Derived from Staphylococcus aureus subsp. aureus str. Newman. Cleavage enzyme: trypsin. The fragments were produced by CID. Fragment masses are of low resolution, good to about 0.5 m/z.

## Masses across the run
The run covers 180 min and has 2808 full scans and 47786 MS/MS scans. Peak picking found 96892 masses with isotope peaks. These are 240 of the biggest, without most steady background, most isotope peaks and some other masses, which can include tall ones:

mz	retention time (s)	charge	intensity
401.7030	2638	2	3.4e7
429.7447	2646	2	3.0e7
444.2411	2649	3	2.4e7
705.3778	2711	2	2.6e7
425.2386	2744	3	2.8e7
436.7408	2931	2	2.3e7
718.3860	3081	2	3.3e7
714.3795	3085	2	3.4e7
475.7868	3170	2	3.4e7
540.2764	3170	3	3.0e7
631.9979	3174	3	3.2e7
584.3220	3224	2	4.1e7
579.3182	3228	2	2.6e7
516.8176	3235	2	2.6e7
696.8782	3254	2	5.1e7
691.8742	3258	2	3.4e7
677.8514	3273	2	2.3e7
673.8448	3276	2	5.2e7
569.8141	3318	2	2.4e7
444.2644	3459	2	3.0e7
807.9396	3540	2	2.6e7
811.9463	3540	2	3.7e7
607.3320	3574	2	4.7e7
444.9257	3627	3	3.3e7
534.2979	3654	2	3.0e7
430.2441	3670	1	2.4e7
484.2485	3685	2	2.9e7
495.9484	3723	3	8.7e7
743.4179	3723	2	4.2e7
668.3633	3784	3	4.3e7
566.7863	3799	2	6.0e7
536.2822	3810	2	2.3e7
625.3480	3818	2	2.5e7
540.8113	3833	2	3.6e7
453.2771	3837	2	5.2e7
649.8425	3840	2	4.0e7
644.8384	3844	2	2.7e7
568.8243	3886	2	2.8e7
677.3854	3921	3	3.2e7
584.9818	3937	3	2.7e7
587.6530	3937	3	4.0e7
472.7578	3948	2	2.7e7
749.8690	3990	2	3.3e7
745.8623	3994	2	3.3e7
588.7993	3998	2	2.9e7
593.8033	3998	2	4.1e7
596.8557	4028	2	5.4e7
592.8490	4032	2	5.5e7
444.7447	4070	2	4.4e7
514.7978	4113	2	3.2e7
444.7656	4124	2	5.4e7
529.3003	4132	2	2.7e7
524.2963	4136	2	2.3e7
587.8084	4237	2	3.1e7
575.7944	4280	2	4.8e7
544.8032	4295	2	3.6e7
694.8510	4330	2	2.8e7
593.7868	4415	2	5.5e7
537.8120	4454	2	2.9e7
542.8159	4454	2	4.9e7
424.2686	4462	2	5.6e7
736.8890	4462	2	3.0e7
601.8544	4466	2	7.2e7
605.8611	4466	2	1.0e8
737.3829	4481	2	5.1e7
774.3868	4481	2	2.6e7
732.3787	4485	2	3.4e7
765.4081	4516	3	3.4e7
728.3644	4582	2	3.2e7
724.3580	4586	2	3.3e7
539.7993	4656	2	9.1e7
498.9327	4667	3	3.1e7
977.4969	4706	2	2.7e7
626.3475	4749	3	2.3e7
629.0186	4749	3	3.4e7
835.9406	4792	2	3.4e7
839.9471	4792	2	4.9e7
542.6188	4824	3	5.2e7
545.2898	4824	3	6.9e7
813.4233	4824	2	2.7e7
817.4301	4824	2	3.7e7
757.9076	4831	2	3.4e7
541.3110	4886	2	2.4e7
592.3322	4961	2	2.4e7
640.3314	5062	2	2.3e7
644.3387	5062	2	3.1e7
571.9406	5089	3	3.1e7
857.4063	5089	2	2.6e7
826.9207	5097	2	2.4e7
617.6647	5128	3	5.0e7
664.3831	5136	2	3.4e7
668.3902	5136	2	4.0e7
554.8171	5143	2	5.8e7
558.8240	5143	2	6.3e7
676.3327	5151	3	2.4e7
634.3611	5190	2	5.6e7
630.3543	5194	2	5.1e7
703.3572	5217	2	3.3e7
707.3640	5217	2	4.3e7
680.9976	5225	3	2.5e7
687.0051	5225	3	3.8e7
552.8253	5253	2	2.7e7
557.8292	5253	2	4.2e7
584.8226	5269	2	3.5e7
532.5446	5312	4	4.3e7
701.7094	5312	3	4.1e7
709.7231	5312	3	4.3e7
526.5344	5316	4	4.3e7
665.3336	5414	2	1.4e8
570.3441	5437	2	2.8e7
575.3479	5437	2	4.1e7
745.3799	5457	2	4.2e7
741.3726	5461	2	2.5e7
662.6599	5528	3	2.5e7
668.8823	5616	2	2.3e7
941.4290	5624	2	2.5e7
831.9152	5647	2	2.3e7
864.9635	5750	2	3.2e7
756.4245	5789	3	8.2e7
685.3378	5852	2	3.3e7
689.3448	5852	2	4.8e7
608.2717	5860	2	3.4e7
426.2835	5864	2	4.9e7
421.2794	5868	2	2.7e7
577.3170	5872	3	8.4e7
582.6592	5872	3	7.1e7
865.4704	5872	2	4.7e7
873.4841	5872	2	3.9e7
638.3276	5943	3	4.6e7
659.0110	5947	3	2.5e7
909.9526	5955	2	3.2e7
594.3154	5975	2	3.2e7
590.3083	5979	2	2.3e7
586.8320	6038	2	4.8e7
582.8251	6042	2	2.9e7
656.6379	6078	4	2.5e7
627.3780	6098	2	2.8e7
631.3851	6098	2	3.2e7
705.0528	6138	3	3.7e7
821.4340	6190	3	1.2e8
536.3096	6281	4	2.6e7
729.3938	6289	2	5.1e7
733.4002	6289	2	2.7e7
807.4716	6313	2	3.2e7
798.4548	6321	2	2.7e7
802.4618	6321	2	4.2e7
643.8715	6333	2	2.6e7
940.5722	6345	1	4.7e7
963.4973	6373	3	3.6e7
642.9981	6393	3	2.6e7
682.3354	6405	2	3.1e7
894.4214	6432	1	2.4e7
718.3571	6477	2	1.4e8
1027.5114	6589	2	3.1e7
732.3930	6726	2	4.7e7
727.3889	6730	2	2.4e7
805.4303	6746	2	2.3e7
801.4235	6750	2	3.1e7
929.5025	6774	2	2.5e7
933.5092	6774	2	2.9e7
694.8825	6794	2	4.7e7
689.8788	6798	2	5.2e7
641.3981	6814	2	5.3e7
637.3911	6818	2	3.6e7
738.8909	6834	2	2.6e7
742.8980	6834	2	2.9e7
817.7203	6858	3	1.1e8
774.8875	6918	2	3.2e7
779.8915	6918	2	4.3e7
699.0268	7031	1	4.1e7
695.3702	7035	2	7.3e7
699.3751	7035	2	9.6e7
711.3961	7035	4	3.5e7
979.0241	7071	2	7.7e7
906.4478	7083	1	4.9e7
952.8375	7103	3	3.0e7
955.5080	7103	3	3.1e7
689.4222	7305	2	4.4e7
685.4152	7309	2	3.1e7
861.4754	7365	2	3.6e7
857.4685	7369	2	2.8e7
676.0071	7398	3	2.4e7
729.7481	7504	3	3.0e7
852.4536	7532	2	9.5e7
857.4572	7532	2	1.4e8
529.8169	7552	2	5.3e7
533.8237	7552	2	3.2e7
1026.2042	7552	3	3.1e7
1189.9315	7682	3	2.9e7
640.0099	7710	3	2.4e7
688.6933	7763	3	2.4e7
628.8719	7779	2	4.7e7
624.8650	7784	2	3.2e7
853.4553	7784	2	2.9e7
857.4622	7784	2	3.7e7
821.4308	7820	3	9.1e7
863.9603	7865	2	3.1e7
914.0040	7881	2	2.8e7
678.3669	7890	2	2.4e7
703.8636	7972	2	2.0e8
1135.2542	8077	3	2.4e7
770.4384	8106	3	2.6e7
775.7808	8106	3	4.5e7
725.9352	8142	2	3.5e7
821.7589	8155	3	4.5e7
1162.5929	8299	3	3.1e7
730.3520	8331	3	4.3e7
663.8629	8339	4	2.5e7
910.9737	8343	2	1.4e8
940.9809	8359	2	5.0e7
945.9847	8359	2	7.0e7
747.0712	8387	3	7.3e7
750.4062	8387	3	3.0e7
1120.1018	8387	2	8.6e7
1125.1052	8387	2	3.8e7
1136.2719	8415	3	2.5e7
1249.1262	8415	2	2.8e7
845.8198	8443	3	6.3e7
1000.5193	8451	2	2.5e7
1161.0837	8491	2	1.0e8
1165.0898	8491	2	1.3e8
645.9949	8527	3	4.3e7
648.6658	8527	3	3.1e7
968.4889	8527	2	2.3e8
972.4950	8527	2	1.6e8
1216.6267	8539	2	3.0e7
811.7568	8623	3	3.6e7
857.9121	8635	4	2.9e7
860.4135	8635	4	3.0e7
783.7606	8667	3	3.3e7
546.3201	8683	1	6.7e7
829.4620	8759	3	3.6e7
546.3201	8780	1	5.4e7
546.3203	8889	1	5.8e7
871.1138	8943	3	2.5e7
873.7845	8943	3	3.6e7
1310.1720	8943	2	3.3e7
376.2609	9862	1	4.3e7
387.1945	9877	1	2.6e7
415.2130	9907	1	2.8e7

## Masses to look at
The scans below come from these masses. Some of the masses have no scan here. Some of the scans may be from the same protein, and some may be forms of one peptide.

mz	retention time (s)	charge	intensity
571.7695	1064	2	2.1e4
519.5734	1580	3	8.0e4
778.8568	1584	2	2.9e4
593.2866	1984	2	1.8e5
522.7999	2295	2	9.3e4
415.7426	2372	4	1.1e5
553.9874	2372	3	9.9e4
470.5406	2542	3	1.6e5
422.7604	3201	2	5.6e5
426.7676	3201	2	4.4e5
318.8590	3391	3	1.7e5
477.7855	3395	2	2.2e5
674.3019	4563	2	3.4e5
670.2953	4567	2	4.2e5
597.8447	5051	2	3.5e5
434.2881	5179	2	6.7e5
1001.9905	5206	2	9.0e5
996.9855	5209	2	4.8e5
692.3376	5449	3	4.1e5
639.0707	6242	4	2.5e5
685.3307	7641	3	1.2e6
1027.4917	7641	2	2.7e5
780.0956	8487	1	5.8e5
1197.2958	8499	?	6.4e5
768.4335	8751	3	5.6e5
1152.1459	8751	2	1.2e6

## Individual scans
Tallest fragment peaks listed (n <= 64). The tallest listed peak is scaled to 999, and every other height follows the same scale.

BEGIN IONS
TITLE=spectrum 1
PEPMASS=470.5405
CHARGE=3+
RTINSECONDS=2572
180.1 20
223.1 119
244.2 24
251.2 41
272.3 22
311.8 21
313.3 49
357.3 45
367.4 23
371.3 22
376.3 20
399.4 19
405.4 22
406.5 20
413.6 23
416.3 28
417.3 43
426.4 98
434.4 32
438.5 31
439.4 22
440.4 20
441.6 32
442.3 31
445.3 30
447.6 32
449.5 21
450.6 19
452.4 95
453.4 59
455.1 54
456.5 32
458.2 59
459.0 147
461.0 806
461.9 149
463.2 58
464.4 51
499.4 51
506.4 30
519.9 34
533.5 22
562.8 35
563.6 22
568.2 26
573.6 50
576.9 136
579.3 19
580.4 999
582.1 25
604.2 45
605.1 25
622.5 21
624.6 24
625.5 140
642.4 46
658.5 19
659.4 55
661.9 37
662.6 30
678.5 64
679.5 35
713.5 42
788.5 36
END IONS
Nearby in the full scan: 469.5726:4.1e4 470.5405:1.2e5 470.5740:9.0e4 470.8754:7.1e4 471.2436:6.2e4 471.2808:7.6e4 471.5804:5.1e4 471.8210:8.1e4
Shortlist: {"C(cam)PNIHEC(cam)WGAR(+10)": "very strong"}
Protein: Lipoyl synthase (lipA, A6QFD6)
Peak assignments:
ion	m/z
y3	313.3
y4	499.4
y9^2+	576.9
b5	622.5
y10^2+	625.5
y5	659.4
y6	788.5

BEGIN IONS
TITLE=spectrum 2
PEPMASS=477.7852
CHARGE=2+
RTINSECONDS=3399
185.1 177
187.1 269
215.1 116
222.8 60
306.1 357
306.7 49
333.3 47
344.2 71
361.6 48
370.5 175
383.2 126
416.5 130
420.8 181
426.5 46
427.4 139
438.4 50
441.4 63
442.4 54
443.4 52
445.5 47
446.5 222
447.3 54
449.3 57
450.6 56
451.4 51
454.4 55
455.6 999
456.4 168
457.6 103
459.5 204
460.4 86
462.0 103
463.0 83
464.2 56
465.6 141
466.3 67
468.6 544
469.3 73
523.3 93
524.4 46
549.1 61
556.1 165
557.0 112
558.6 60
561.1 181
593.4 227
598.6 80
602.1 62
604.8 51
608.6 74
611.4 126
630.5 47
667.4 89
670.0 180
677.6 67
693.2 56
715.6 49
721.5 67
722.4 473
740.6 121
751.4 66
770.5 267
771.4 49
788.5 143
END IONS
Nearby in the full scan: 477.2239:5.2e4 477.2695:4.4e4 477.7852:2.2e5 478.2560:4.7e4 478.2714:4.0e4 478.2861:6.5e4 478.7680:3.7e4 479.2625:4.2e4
Shortlist: {"TLEFLR(+10)R(+10)": "very strong"}
Protein: Lipoyl synthase (lipA, A6QFD6)
Peak assignments:
ion	m/z
y1	185.1
a2	187.1
b2	215.1
y4^2+	306.1
y2-H2O	333.3
b3	344.2
y6^2+	427.4
p-H2O^2+	468.6
y4	611.4
y5	740.6
b6	770.5
b6 M+1	771.4

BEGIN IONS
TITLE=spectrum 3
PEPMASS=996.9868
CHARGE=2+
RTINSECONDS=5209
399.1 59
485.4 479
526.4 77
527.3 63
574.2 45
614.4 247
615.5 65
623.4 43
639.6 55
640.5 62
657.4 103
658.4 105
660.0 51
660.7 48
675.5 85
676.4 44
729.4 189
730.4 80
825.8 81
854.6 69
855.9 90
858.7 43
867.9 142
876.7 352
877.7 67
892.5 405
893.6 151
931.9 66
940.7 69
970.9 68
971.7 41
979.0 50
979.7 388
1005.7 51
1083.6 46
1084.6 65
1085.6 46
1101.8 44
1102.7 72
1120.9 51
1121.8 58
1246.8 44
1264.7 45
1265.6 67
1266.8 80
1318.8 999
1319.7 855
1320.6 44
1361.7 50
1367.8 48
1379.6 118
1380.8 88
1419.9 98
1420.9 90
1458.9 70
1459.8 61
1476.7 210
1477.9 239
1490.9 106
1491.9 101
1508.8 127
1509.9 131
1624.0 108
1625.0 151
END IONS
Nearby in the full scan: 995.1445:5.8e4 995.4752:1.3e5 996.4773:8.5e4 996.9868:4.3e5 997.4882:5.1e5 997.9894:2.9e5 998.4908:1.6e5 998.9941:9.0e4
Shortlist: {"IQQFGTPTDIYDEPVNR": "very strong"}
Protein: Spermidine/putrescine import ATP-binding protein PotA (potA, Q99V03)
Peak assignments:
ion	m/z
y4	485.4
y5	614.4
y5 M+1	615.5
b6-H2O	657.4
b6-NH3	658.4
y11^2+	660.0
b6	675.5
b6 M+1	676.4
y6	729.4
y6 M+1	730.4
y15^2+	876.7
y7	892.5
y7 M+1	893.6
y16^2+	940.7
y8	1005.7
b10-H2O	1083.6
b10-NH3	1084.6
b10-NH3 M+1	1085.6
b10	1101.8
y9-H2O	1102.7
b11-H2O	1246.8
b11	1264.7
y11	1318.8
y11 M+1	1319.7
b12-H2O	1361.7
b12	1379.6
y12	1419.9
y12 M+1	1420.9
y13-H2O	1458.9
y13	1476.7
y13 M+1	1477.9
b13-H2O	1490.9
b13-H2O M+1	1491.9
b13	1508.8
b13 M+1	1509.9
y14	1624.0

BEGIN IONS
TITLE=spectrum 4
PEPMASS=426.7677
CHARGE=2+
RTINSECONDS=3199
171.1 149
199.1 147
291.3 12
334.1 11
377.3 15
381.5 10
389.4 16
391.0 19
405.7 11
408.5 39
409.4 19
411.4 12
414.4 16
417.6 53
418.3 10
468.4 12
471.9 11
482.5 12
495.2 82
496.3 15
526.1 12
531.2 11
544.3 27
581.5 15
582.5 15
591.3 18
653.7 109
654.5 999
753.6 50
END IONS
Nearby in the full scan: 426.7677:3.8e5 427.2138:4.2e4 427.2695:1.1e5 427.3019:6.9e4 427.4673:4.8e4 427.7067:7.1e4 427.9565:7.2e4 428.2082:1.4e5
Shortlist: {"VVGDLTIK(+8)": "weak"}
Protein: Uncharacterized protein (NWMN_2585, A0A0H3KFF1), if the peptide is right
Peak assignments:
ion	m/z
a2	171.1
b2	199.1
y6	654.5
y7	753.6

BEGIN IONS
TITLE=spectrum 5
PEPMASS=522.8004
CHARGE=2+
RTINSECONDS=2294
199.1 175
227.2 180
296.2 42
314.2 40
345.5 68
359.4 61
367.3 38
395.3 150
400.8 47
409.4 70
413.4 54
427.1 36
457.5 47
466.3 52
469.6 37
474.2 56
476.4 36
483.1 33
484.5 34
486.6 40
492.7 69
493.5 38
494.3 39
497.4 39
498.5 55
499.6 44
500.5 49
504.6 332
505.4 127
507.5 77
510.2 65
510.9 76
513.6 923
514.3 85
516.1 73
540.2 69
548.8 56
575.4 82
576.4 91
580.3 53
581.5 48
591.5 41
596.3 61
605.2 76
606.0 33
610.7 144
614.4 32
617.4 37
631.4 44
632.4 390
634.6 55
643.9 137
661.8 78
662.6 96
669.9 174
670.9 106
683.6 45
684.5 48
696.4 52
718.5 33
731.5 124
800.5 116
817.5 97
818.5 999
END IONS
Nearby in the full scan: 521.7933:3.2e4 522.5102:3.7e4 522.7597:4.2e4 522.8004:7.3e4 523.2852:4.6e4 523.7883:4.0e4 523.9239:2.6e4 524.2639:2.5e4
Shortlist: {"IISVGTTSTR(+10)": "very strong"}
Protein: S-adenosylmethionine:tRNA ribosyltransferase-isomerase (queA, A6QHI2)
Peak assignments:
ion	m/z
a2	199.1
b2	227.2
b3-H2O	296.2
b3	314.2
b4-H2O	395.3
b4	413.4
y4	474.2
p-H2O^2+	513.6
y5	575.4
y6-H2O	614.4
y6	632.4
y7	731.5
y8-H2O	800.5
y8	818.5

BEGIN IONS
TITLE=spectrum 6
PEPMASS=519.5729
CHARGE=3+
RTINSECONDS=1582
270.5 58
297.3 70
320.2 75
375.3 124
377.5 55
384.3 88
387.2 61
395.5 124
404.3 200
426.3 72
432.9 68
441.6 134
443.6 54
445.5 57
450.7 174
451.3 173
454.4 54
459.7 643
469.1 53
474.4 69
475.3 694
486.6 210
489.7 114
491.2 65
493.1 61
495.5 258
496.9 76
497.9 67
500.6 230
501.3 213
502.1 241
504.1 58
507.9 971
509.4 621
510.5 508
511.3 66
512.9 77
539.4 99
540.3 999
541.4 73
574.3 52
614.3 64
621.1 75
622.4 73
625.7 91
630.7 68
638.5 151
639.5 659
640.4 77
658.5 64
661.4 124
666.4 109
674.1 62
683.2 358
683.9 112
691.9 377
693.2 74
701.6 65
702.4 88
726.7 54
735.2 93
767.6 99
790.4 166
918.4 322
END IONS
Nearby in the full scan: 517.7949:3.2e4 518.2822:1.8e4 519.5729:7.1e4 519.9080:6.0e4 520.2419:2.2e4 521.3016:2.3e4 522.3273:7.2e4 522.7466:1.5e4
Shortlist: {"SSYHADEQVNEAAK(+8)": "very strong"}
Protein: Lipoyl synthase (lipA, A6QFD6)
Peak assignments:
ion	m/z
y3	297.3
y7-H2O^2+	375.3
y7^2+	384.3
y4	426.3
b8^2+	459.7
b4	475.3
b9^2+	509.4
y5	540.3
y5 M+1	541.4
y6	639.5
y6 M+1	640.4
b6	661.4
b12^2+	666.4
y12^2+	691.9
y7	767.6
b7	790.4
b8	918.4

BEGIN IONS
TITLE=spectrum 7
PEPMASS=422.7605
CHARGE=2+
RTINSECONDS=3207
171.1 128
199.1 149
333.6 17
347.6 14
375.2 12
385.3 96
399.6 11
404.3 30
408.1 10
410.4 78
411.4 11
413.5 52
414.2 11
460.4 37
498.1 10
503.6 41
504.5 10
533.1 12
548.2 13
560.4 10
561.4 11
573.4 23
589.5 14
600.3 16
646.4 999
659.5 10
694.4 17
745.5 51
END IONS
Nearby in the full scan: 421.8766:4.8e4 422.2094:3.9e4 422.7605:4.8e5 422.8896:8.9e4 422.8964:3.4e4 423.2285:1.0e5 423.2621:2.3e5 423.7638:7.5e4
Shortlist: {"VVGDLTIK": "strong"}
Protein: Uncharacterized protein (NWMN_2585, A0A0H3KFF1)
Peak assignments:
ion	m/z
a2	171.1
b2	199.1
y6	646.4
y7	745.5

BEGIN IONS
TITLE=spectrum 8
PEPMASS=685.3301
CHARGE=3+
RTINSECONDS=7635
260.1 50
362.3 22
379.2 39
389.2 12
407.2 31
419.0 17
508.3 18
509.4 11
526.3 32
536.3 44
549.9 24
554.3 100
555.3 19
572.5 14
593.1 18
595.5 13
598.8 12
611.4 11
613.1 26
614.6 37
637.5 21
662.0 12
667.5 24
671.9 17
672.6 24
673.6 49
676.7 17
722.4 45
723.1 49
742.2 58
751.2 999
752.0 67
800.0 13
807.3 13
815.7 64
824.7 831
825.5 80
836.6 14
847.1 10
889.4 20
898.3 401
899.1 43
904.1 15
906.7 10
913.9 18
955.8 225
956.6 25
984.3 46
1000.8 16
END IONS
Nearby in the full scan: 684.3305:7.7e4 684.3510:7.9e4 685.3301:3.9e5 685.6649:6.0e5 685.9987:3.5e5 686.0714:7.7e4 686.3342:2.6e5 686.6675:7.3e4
Shortlist: {"SGDFFGTDEFDKITFVTK": "very strong"}
Protein: Uncharacterized protein (NWMN_2585, A0A0H3KFF1)
Peak assignments:
ion	m/z
b3	260.1
a4	379.2
b4	407.2
a5	526.3
b5-H2O	536.3
b5	554.3
b5 M+1	555.3
y10^2+	614.6
y16^3+	637.5
y12^2+	722.4
y13^2+	751.2
y14^2+	824.7
y15^2+	898.3
y16^2+	955.8
y17^2+	984.3

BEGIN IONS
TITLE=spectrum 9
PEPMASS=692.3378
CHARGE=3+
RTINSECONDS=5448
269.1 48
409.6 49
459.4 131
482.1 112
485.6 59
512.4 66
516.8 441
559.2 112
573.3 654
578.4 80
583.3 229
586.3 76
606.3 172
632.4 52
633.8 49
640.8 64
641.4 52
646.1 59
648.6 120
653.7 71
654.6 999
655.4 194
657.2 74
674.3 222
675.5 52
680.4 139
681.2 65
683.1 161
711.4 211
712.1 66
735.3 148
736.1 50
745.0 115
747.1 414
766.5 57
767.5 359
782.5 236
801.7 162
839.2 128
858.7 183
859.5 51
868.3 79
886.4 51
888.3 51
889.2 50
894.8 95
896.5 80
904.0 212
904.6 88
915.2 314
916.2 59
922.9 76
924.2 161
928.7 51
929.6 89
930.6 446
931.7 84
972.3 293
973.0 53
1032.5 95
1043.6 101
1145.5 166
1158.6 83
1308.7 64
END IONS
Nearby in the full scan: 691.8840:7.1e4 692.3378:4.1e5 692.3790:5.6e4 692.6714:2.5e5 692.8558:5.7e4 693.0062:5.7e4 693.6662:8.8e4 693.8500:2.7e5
Shortlist: {"MHEAHPDVDIYIAALDEK(+8)": "very strong"}
Protein: Uracil phosphoribosyltransferase (upp, A6QIV6)
Peak assignments:
ion	m/z
b2	269.1
b7^2+	409.6
b8^2+	459.4
y4	512.4
b9^2+	516.8
b10^2+	573.3
y5	583.3
b5	606.3
b11^2+ or y6	654.6
b12^2+	711.4
y13^2+	735.3
b13^2+	747.1
y7	767.5
b14^2+	782.5
b15^2+	839.2
b16^2+	896.5
y16^2+	904.0
y8	930.6
y8 M+1	931.7
y17^2+	972.3
b9	1032.5
y9	1043.6
b10	1145.5
y10	1158.6
b11	1308.7

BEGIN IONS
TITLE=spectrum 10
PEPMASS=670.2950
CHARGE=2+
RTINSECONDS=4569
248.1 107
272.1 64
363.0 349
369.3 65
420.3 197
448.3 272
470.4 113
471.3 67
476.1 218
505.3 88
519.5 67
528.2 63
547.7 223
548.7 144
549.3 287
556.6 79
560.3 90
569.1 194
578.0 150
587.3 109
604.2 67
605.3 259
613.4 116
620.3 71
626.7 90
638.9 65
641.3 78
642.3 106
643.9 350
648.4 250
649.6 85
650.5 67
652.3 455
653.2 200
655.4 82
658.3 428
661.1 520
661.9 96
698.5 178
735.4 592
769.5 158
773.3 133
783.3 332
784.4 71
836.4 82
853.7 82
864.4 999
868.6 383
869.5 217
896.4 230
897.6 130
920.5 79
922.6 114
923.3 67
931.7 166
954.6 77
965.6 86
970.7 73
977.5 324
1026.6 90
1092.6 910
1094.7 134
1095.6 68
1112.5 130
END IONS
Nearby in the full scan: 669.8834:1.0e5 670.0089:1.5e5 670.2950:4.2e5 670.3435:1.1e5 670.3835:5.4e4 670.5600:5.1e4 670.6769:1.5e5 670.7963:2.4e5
Shortlist: {"SC(cam)DIESVESWK": "very strong"}
Protein: Isochorismatase family protein (NWMN_2544, A0A0H3KAV1)
Peak assignments:
ion	m/z
b2	248.1
b3	363.0
y3	420.3
b4	476.1
y4	549.3
b5-H2O	587.3
b5	605.3
y5	648.4
p-H2O^2+	661.1
y6	735.4
b7-H2O	773.3
y7	864.4
b8	920.5
y8	977.5
y9	1092.6

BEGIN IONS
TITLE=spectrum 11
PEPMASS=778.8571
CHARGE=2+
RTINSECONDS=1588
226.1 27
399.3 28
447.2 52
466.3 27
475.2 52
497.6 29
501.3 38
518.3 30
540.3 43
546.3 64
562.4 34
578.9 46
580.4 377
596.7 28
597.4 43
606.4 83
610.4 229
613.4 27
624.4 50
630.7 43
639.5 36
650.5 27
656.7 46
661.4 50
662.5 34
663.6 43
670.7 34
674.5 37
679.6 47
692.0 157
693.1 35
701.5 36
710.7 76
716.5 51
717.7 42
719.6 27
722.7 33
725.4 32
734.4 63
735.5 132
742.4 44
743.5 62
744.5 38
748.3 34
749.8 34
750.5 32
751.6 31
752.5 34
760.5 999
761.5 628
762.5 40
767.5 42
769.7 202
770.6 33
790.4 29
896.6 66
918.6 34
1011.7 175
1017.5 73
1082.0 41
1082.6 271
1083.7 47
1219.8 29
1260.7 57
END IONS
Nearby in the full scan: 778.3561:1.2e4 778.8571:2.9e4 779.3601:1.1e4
Same neutral mass as scan 6, in a different charge state and at about the same time. Recurring here: scan 6's b6, b7, b8, y5, y6, y7 and y12^2+.
Shortlist: {"SSYHADEQVNEAAK(+8)": "very strong"}
Protein: Lipoyl synthase (lipA, A6QFD6)
Peak assignments:
ion	m/z
a5	518.3
y5	540.3
b5	546.3
y11^2+	610.4
y6	639.5
b6	661.4
y12^2+	692.0
y13^2+	735.5
y7-NH3	750.5
y7	767.5
p-H2O^2+	769.7
b7	790.4
y8	896.6
b8	918.6
y9	1011.7
b9	1017.5
y10	1082.6
y10 M+1	1083.7
y11	1219.8
b11	1260.7

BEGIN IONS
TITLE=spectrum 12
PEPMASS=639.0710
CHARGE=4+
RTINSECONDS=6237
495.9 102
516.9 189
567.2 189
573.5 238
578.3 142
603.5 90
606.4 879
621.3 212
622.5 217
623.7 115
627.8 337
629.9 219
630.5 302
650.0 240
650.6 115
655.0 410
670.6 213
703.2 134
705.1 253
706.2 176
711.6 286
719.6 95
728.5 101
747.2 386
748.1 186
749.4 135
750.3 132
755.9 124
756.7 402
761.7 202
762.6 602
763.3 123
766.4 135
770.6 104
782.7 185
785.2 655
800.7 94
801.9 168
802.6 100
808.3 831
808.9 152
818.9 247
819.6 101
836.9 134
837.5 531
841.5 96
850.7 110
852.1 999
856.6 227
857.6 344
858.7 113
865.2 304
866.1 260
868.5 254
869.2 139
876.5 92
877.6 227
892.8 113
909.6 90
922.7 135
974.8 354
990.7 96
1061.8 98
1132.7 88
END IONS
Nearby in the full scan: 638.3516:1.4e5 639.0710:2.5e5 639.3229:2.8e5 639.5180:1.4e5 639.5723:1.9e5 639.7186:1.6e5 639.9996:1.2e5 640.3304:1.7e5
Relative to scan 9, the neutral mass is about 478.26 Da heavier. The peaks in common include scan 9's b5, b9^2+, b12^2+, b13^2+ and b14^2+. Shifted by that mass, divided by the ion's charge: scan 9's y4 to 990.7 (y8 here), y5 to 1061.8 (y9 here), y13^2+ to 974.8 (y17^2+ here).
Shortlist: {"MHEAHPDVDIYIAALDEK(+8)LNDK(+8)": "very strong"}
Protein: Uracil phosphoribosyltransferase (upp, A6QIV6)
Peak assignments:
ion	m/z
b9^2+	516.9
b5	606.4
b11^2+	655.0
y12^2+	705.1
b12^2+	711.6
b13^2+	747.2
y13^2+	761.7
y6	762.6
b14^2+	782.7
y21^3+	808.3
y7	877.6
y17^2+	974.8
y8	990.7
y9	1061.8
y10	1132.7

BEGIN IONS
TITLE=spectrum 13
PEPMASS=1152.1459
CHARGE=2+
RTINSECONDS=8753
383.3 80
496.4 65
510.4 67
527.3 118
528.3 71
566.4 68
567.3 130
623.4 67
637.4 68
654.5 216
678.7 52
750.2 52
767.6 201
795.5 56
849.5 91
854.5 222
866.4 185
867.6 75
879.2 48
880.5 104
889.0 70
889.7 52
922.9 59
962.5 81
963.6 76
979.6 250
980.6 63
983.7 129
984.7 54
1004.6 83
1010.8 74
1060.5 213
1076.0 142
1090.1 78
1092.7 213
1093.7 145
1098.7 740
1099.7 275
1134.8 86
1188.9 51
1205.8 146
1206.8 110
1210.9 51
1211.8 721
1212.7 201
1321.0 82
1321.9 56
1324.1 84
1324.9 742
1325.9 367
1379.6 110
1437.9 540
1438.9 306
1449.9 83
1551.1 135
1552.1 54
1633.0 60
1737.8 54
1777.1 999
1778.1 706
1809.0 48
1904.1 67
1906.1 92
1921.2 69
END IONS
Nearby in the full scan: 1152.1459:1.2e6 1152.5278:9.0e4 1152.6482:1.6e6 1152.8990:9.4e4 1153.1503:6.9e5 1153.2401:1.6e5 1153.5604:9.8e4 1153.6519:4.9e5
Shortlist: {"AIVNEPEILLLDESLSALDLK(+8)": "very strong"}
Protein: Spermidine/putrescine import ATP-binding protein PotA (potA, Q99V03)
Peak assignments:
ion	m/z
y3	383.3
y4	496.4
b5-NH3	510.4
b5	527.3
y5	567.3
y6-NH3	637.4
y6	654.5
y7	767.6
b8-NH3	849.5
y8	854.5
b8	866.4
b8 M+1	867.6
y16^2+	889.0
b9-NH3	962.5
b9	979.6
b9 M+1	980.6
y9	983.7
y9 M+1	984.7
y18^2+	1010.8
y19^2+	1060.5
b10	1092.7
b10 M+1	1093.7
y10	1098.7
y10 M+1	1099.7
b11-NH3	1188.9
b11	1205.8
b11 M+1	1206.8
y11	1211.8
y11 M+1	1212.7
b12	1321.0
b12 M+1	1321.9
y12	1324.9
y12 M+1	1325.9
y13	1437.9
y13 M+1	1438.9
b13	1449.9
y14	1551.1
y14 M+1	1552.1
b15-NH3	1633.0
y16	1777.1
y16 M+1	1778.1
b18-NH3	1904.1
y17	1906.1
b18	1921.2

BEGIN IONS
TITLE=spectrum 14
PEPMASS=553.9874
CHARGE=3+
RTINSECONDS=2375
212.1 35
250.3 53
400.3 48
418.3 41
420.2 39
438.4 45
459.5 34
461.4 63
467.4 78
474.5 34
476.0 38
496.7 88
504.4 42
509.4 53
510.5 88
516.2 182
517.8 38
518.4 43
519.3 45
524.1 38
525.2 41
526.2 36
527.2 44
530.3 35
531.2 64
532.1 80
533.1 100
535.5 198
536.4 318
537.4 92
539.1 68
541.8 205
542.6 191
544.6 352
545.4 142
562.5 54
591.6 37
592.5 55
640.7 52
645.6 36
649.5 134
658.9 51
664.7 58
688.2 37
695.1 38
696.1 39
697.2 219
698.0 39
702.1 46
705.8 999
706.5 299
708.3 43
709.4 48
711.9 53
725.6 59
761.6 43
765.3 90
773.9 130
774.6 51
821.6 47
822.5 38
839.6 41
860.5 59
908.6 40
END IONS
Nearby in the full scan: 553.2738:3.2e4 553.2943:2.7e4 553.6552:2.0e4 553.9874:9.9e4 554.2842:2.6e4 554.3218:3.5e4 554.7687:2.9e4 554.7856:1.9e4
Shortlist: {"IK(+8)LNTNENYTGLK(+8)K(+8)": "very strong"}
Protein: Lipoyl synthase (lipA, A6QFD6)
Peak assignments:
ion	m/z
b2	250.3
y4	461.4
y9^2+	541.8
y5	562.5
y11^2+	649.5
y12^2+	705.8
y6	725.6
y13^2+	773.9
y7	839.6

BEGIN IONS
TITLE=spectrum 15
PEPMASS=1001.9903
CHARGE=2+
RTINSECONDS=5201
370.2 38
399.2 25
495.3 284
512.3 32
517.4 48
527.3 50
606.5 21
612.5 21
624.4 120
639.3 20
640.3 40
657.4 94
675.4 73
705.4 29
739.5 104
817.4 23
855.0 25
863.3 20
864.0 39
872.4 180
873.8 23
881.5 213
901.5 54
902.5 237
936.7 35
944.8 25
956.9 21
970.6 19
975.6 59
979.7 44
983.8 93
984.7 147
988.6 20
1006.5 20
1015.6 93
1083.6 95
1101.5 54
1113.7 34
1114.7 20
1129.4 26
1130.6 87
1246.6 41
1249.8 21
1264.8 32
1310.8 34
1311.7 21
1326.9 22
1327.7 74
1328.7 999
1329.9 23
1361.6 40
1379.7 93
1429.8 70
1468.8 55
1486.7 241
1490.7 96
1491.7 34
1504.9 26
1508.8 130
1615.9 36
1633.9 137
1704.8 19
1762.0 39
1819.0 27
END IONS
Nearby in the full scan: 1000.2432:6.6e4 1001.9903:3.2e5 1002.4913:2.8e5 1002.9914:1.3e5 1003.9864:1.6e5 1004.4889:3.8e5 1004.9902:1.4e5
Against scan 3, the neutral mass is about 10.01 Da heavier. The peaks in common include scan 3's b6, b11, b12 and b13. Shifted by that mass: scan 3's y4 to 495.3, y5 to 624.4, y6 to 739.5, y7 to 902.5, y8 to 1015.6.
Shortlist: {"IQQFGTPTDIYDEPVNR(+10)": "very strong"}
Protein: Spermidine/putrescine import ATP-binding protein PotA (potA, Q99V03)
Peak assignments:
ion	m/z
b3	370.2
y4	495.3
b4	517.4
y5-H2O	606.5
y5	624.4
b6-H2O	657.4
b6	675.4
y6	739.5
y14^2+	817.4
y15-H2O^2+	872.4
y15^2+	881.5
y7	902.5
b9-H2O	970.6
b9	988.6
y8	1015.6
b10-H2O	1083.6
y9	1130.6
b11-H2O	1246.6
b11	1264.8
y11-H2O	1310.8
y11	1328.7
y11 M+1	1329.9
b12-H2O	1361.6
b12	1379.7
y12	1429.8
y13-H2O	1468.8
y13	1486.7
b13-H2O	1490.7
b13	1508.8
y14-H2O	1615.9
y14	1633.9
b15	1704.8
y15	1762.0
b16	1819.0

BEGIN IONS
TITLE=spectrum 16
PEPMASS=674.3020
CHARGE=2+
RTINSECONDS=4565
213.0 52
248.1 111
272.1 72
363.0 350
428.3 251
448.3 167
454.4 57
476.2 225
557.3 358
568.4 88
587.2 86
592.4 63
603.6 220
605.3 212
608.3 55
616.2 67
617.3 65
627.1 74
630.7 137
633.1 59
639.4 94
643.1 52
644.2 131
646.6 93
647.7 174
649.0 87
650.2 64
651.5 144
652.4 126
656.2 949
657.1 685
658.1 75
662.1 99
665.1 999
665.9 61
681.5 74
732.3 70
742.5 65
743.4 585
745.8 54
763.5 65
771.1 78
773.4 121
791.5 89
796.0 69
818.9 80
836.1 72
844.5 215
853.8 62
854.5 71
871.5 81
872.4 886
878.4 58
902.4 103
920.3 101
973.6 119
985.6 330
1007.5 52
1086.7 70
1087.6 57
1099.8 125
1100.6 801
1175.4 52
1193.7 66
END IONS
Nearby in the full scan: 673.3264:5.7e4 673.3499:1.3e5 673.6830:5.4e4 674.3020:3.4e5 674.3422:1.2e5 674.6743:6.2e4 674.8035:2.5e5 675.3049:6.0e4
Against scan 10, this peptide measures about 8.01 Da heavier. Shared peaks include that scan's b2, b3, b4, b5 and b8. Moved by the same mass: scan 10's y3 to 428.3, y4 to 557.3, y5 to 656.2, y6 to 743.4, y7 to 872.4.
Shortlist: {"SC(cam)DIESVESWK(+8)": "very strong"}
Protein: Isochorismatase family protein (NWMN_2544, A0A0H3KAV1)
Peak assignments:
ion	m/z
b2	248.1
b3	363.0
y3	428.3
a4	448.3
b4	476.2
y4	557.3
b5-H2O	587.2
b5	605.3
y5-NH3	639.4
y5	656.2
p-H2O^2+	665.1
y6	743.4
b7-H2O	773.4
y7-H2O	854.5
y7	872.4
b8-H2O	902.4
b8	920.3
y8	985.6
b9	1007.5
y9	1100.6
b10-H2O	1175.4

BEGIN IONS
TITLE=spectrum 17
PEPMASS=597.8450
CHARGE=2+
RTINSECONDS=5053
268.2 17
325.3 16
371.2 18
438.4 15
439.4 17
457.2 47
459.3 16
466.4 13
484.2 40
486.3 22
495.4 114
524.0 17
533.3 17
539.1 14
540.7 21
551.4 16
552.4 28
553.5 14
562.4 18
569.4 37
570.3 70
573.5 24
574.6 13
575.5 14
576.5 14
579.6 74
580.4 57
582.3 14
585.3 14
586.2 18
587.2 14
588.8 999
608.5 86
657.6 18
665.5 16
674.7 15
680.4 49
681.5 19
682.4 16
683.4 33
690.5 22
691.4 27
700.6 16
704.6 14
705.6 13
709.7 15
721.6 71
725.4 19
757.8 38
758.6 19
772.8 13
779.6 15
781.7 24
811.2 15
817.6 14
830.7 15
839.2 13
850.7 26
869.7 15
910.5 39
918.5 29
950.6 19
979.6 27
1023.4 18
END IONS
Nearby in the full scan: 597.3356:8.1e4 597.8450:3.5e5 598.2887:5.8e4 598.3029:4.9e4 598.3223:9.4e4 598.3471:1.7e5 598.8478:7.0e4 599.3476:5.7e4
Shortlist: {"QSEELINIIK(+8)": "very strong"}
Protein: Pyridine nucleotide-disulfide oxidoreductase (NWMN_0557, A0A0H3KB76)
Peak assignments:
ion	m/z
b4-NH3	457.2
y4	495.4
b5-H2O	569.4
b5-NH3	570.3
p-H2O^2+	588.8
y5	608.5
b6-NH3	683.4
y6	721.6
y7	850.7
b8-NH3	910.5
y8	979.6

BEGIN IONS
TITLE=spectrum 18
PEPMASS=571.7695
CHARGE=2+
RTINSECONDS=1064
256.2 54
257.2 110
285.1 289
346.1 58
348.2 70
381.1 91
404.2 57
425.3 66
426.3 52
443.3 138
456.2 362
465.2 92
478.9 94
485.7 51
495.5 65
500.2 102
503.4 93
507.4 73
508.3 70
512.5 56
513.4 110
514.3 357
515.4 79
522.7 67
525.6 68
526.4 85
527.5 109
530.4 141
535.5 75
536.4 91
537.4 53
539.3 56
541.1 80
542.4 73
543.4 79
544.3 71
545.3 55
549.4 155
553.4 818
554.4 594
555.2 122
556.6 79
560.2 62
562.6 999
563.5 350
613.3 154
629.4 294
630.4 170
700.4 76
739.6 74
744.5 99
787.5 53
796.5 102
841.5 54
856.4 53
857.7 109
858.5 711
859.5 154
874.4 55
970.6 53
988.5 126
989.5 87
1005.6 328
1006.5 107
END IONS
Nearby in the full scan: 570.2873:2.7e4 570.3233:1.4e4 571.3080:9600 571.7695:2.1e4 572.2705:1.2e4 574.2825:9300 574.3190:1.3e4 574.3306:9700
Shortlist: {"HFNDVSSSNK(+8)": "very strong"}
Protein: Isochorismatase family protein (NWMN_2544, A0A0H3KAV1)
Peak assignments:
ion	m/z
a2	257.2
b2	285.1
b3-H2O	381.1
y4-H2O	425.3
y4	443.3
y9^2+	503.4
b4	514.3
b4 M+1	515.4
y5	530.4
p-H2O^2+	562.6
b5	613.3
y6	629.4
b6	700.4
y7	744.5
b7	787.5
b8-H2O	856.4
y8	858.5
y8 M+1	859.5
b8	874.4
b9-H2O	970.6
b9	988.5
b9 M+1	989.5
y9	1005.6
y9 M+1	1006.5

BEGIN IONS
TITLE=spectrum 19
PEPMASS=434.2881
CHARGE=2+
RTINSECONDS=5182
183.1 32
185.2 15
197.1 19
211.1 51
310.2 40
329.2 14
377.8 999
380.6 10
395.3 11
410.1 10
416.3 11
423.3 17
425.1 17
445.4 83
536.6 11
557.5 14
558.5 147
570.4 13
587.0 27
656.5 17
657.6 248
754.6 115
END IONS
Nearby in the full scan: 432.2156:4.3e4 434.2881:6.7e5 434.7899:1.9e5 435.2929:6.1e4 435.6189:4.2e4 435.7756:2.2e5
Shortlist: {"IPVIFIR(+10)": "very strong"}
Protein: Isochorismatase family protein (NWMN_2544, A0A0H3KAV1)
Peak assignments:
ion	m/z
a2	183.1
b2	211.1
b3	310.2
y6^2+	377.8
y3	445.4
y4	558.5
y5	657.6
y6	754.6

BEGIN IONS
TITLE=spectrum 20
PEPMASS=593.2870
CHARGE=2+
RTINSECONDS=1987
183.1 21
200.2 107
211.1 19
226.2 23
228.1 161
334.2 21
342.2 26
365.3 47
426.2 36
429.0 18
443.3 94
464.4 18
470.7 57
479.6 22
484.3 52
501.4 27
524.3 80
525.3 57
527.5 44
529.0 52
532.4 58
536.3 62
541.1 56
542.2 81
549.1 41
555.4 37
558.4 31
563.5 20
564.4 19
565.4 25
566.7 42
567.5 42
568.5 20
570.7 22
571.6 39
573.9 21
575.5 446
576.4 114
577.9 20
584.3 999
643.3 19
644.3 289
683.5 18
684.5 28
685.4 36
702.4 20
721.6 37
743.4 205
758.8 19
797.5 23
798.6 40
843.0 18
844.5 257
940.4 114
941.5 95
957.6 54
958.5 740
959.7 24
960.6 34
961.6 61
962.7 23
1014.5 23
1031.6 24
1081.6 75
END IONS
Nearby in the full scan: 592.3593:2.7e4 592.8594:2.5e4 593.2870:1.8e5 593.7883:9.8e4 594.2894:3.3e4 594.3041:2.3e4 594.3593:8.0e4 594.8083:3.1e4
Shortlist: {"NLNTVC(cam)EEAK(+8)": "very strong"}
Protein: Lipoyl synthase (lipA, A6QFD6)
Peak assignments:
ion	m/z
a2	200.2
b2-NH3	211.1
y2	226.2
b2	228.1
b3	342.2
b4-NH3	426.2
b4	443.3
y4	484.3
b5-H2O	524.3
y9^2+	536.3
b5	542.2
p-H2O^2+	584.3
y5	644.3
b6-NH3	685.4
b6	702.4
y6	743.4
y7	844.5
y8-H2O	940.4
y8	958.5
y8 M+1	959.7
b8	960.6
b9-NH3	1014.5
b9	1031.6

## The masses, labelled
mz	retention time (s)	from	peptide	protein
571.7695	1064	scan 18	HFNDVSSSNK(+8)	Isochorismatase family protein (A0A0H3KAV1)
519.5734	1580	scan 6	SSYHADEQVNEAAK(+8)	lipA
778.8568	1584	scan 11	SSYHADEQVNEAAK(+8)	lipA
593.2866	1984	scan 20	NLNTVC(cam)EEAK(+8)	lipA
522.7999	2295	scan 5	IISVGTTSTR(+10)	queA
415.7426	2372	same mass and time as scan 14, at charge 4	IK(+8)LNTNENYTGLK(+8)K(+8)	lipA
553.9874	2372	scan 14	IK(+8)LNTNENYTGLK(+8)K(+8)	lipA
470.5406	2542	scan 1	C(cam)PNIHEC(cam)WGAR(+10)	lipA
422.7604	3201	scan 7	VVGDLTIK	Uncharacterized protein (A0A0H3KFF1)
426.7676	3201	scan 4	VVGDLTIK(+8) (uncertain)	Uncharacterized protein (A0A0H3KFF1), if the peptide is right
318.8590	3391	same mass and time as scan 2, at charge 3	TLEFLR(+10)R(+10)	lipA
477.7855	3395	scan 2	TLEFLR(+10)R(+10)	lipA
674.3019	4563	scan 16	SC(cam)DIESVESWK(+8)	Isochorismatase family protein (A0A0H3KAV1)
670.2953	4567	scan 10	SC(cam)DIESVESWK	Isochorismatase family protein (A0A0H3KAV1)
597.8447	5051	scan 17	QSEELINIIK(+8)	Pyridine nucleotide-disulfide oxidoreductase (A0A0H3KB76)
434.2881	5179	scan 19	IPVIFIR(+10)	Isochorismatase family protein (A0A0H3KAV1)
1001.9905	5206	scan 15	IQQFGTPTDIYDEPVNR(+10)	potA
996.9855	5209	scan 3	IQQFGTPTDIYDEPVNR	potA
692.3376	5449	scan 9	MHEAHPDVDIYIAALDEK(+8)	upp
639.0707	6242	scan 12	MHEAHPDVDIYIAALDEK(+8)LNDK(+8)	upp
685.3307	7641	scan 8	SGDFFGTDEFDKITFVTK	Uncharacterized protein (A0A0H3KFF1)
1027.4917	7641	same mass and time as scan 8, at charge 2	SGDFFGTDEFDKITFVTK	Uncharacterized protein (A0A0H3KFF1)
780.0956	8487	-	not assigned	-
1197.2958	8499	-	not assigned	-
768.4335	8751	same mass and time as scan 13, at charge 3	AIVNEPEILLLDESLSALDLK(+8)	potA
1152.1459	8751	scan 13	AIVNEPEILLLDESLSALDLK(+8)	potA

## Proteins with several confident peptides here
- Scans 1, 2, 6, 11, 14 and 20: 5 peptides of Lipoyl synthase (lipA, A6QFD6). These scans cover residues 17-30, 36-56, 187-193 and 280-293 of its 305 residues.
- Scans 3, 13 and 15: 2 peptides of Spermidine/putrescine import ATP-binding protein PotA (potA, Q99V03). These scans cover residues 148-168 and 213-229 of its 364 residues.
- Scans 7 and 8: 2 peptides of Uncharacterized protein (NWMN_2585, A0A0H3KFF1). These scans cover residues 70-87 and 94-101 of its 171 residues. Scan 4 may belong here too.
- Scans 9 and 12: 2 peptides of Uracil phosphoribosyltransferase (upp, A6QIV6). These scans cover residues 170-191 of its 209 residues.
- Scans 10, 16, 18 and 19: 3 peptides of Isochorismatase family protein (NWMN_2544, A0A0H3KAV1). These scans cover residues 42-48, 54-63 and 173-183 of its 186 residues.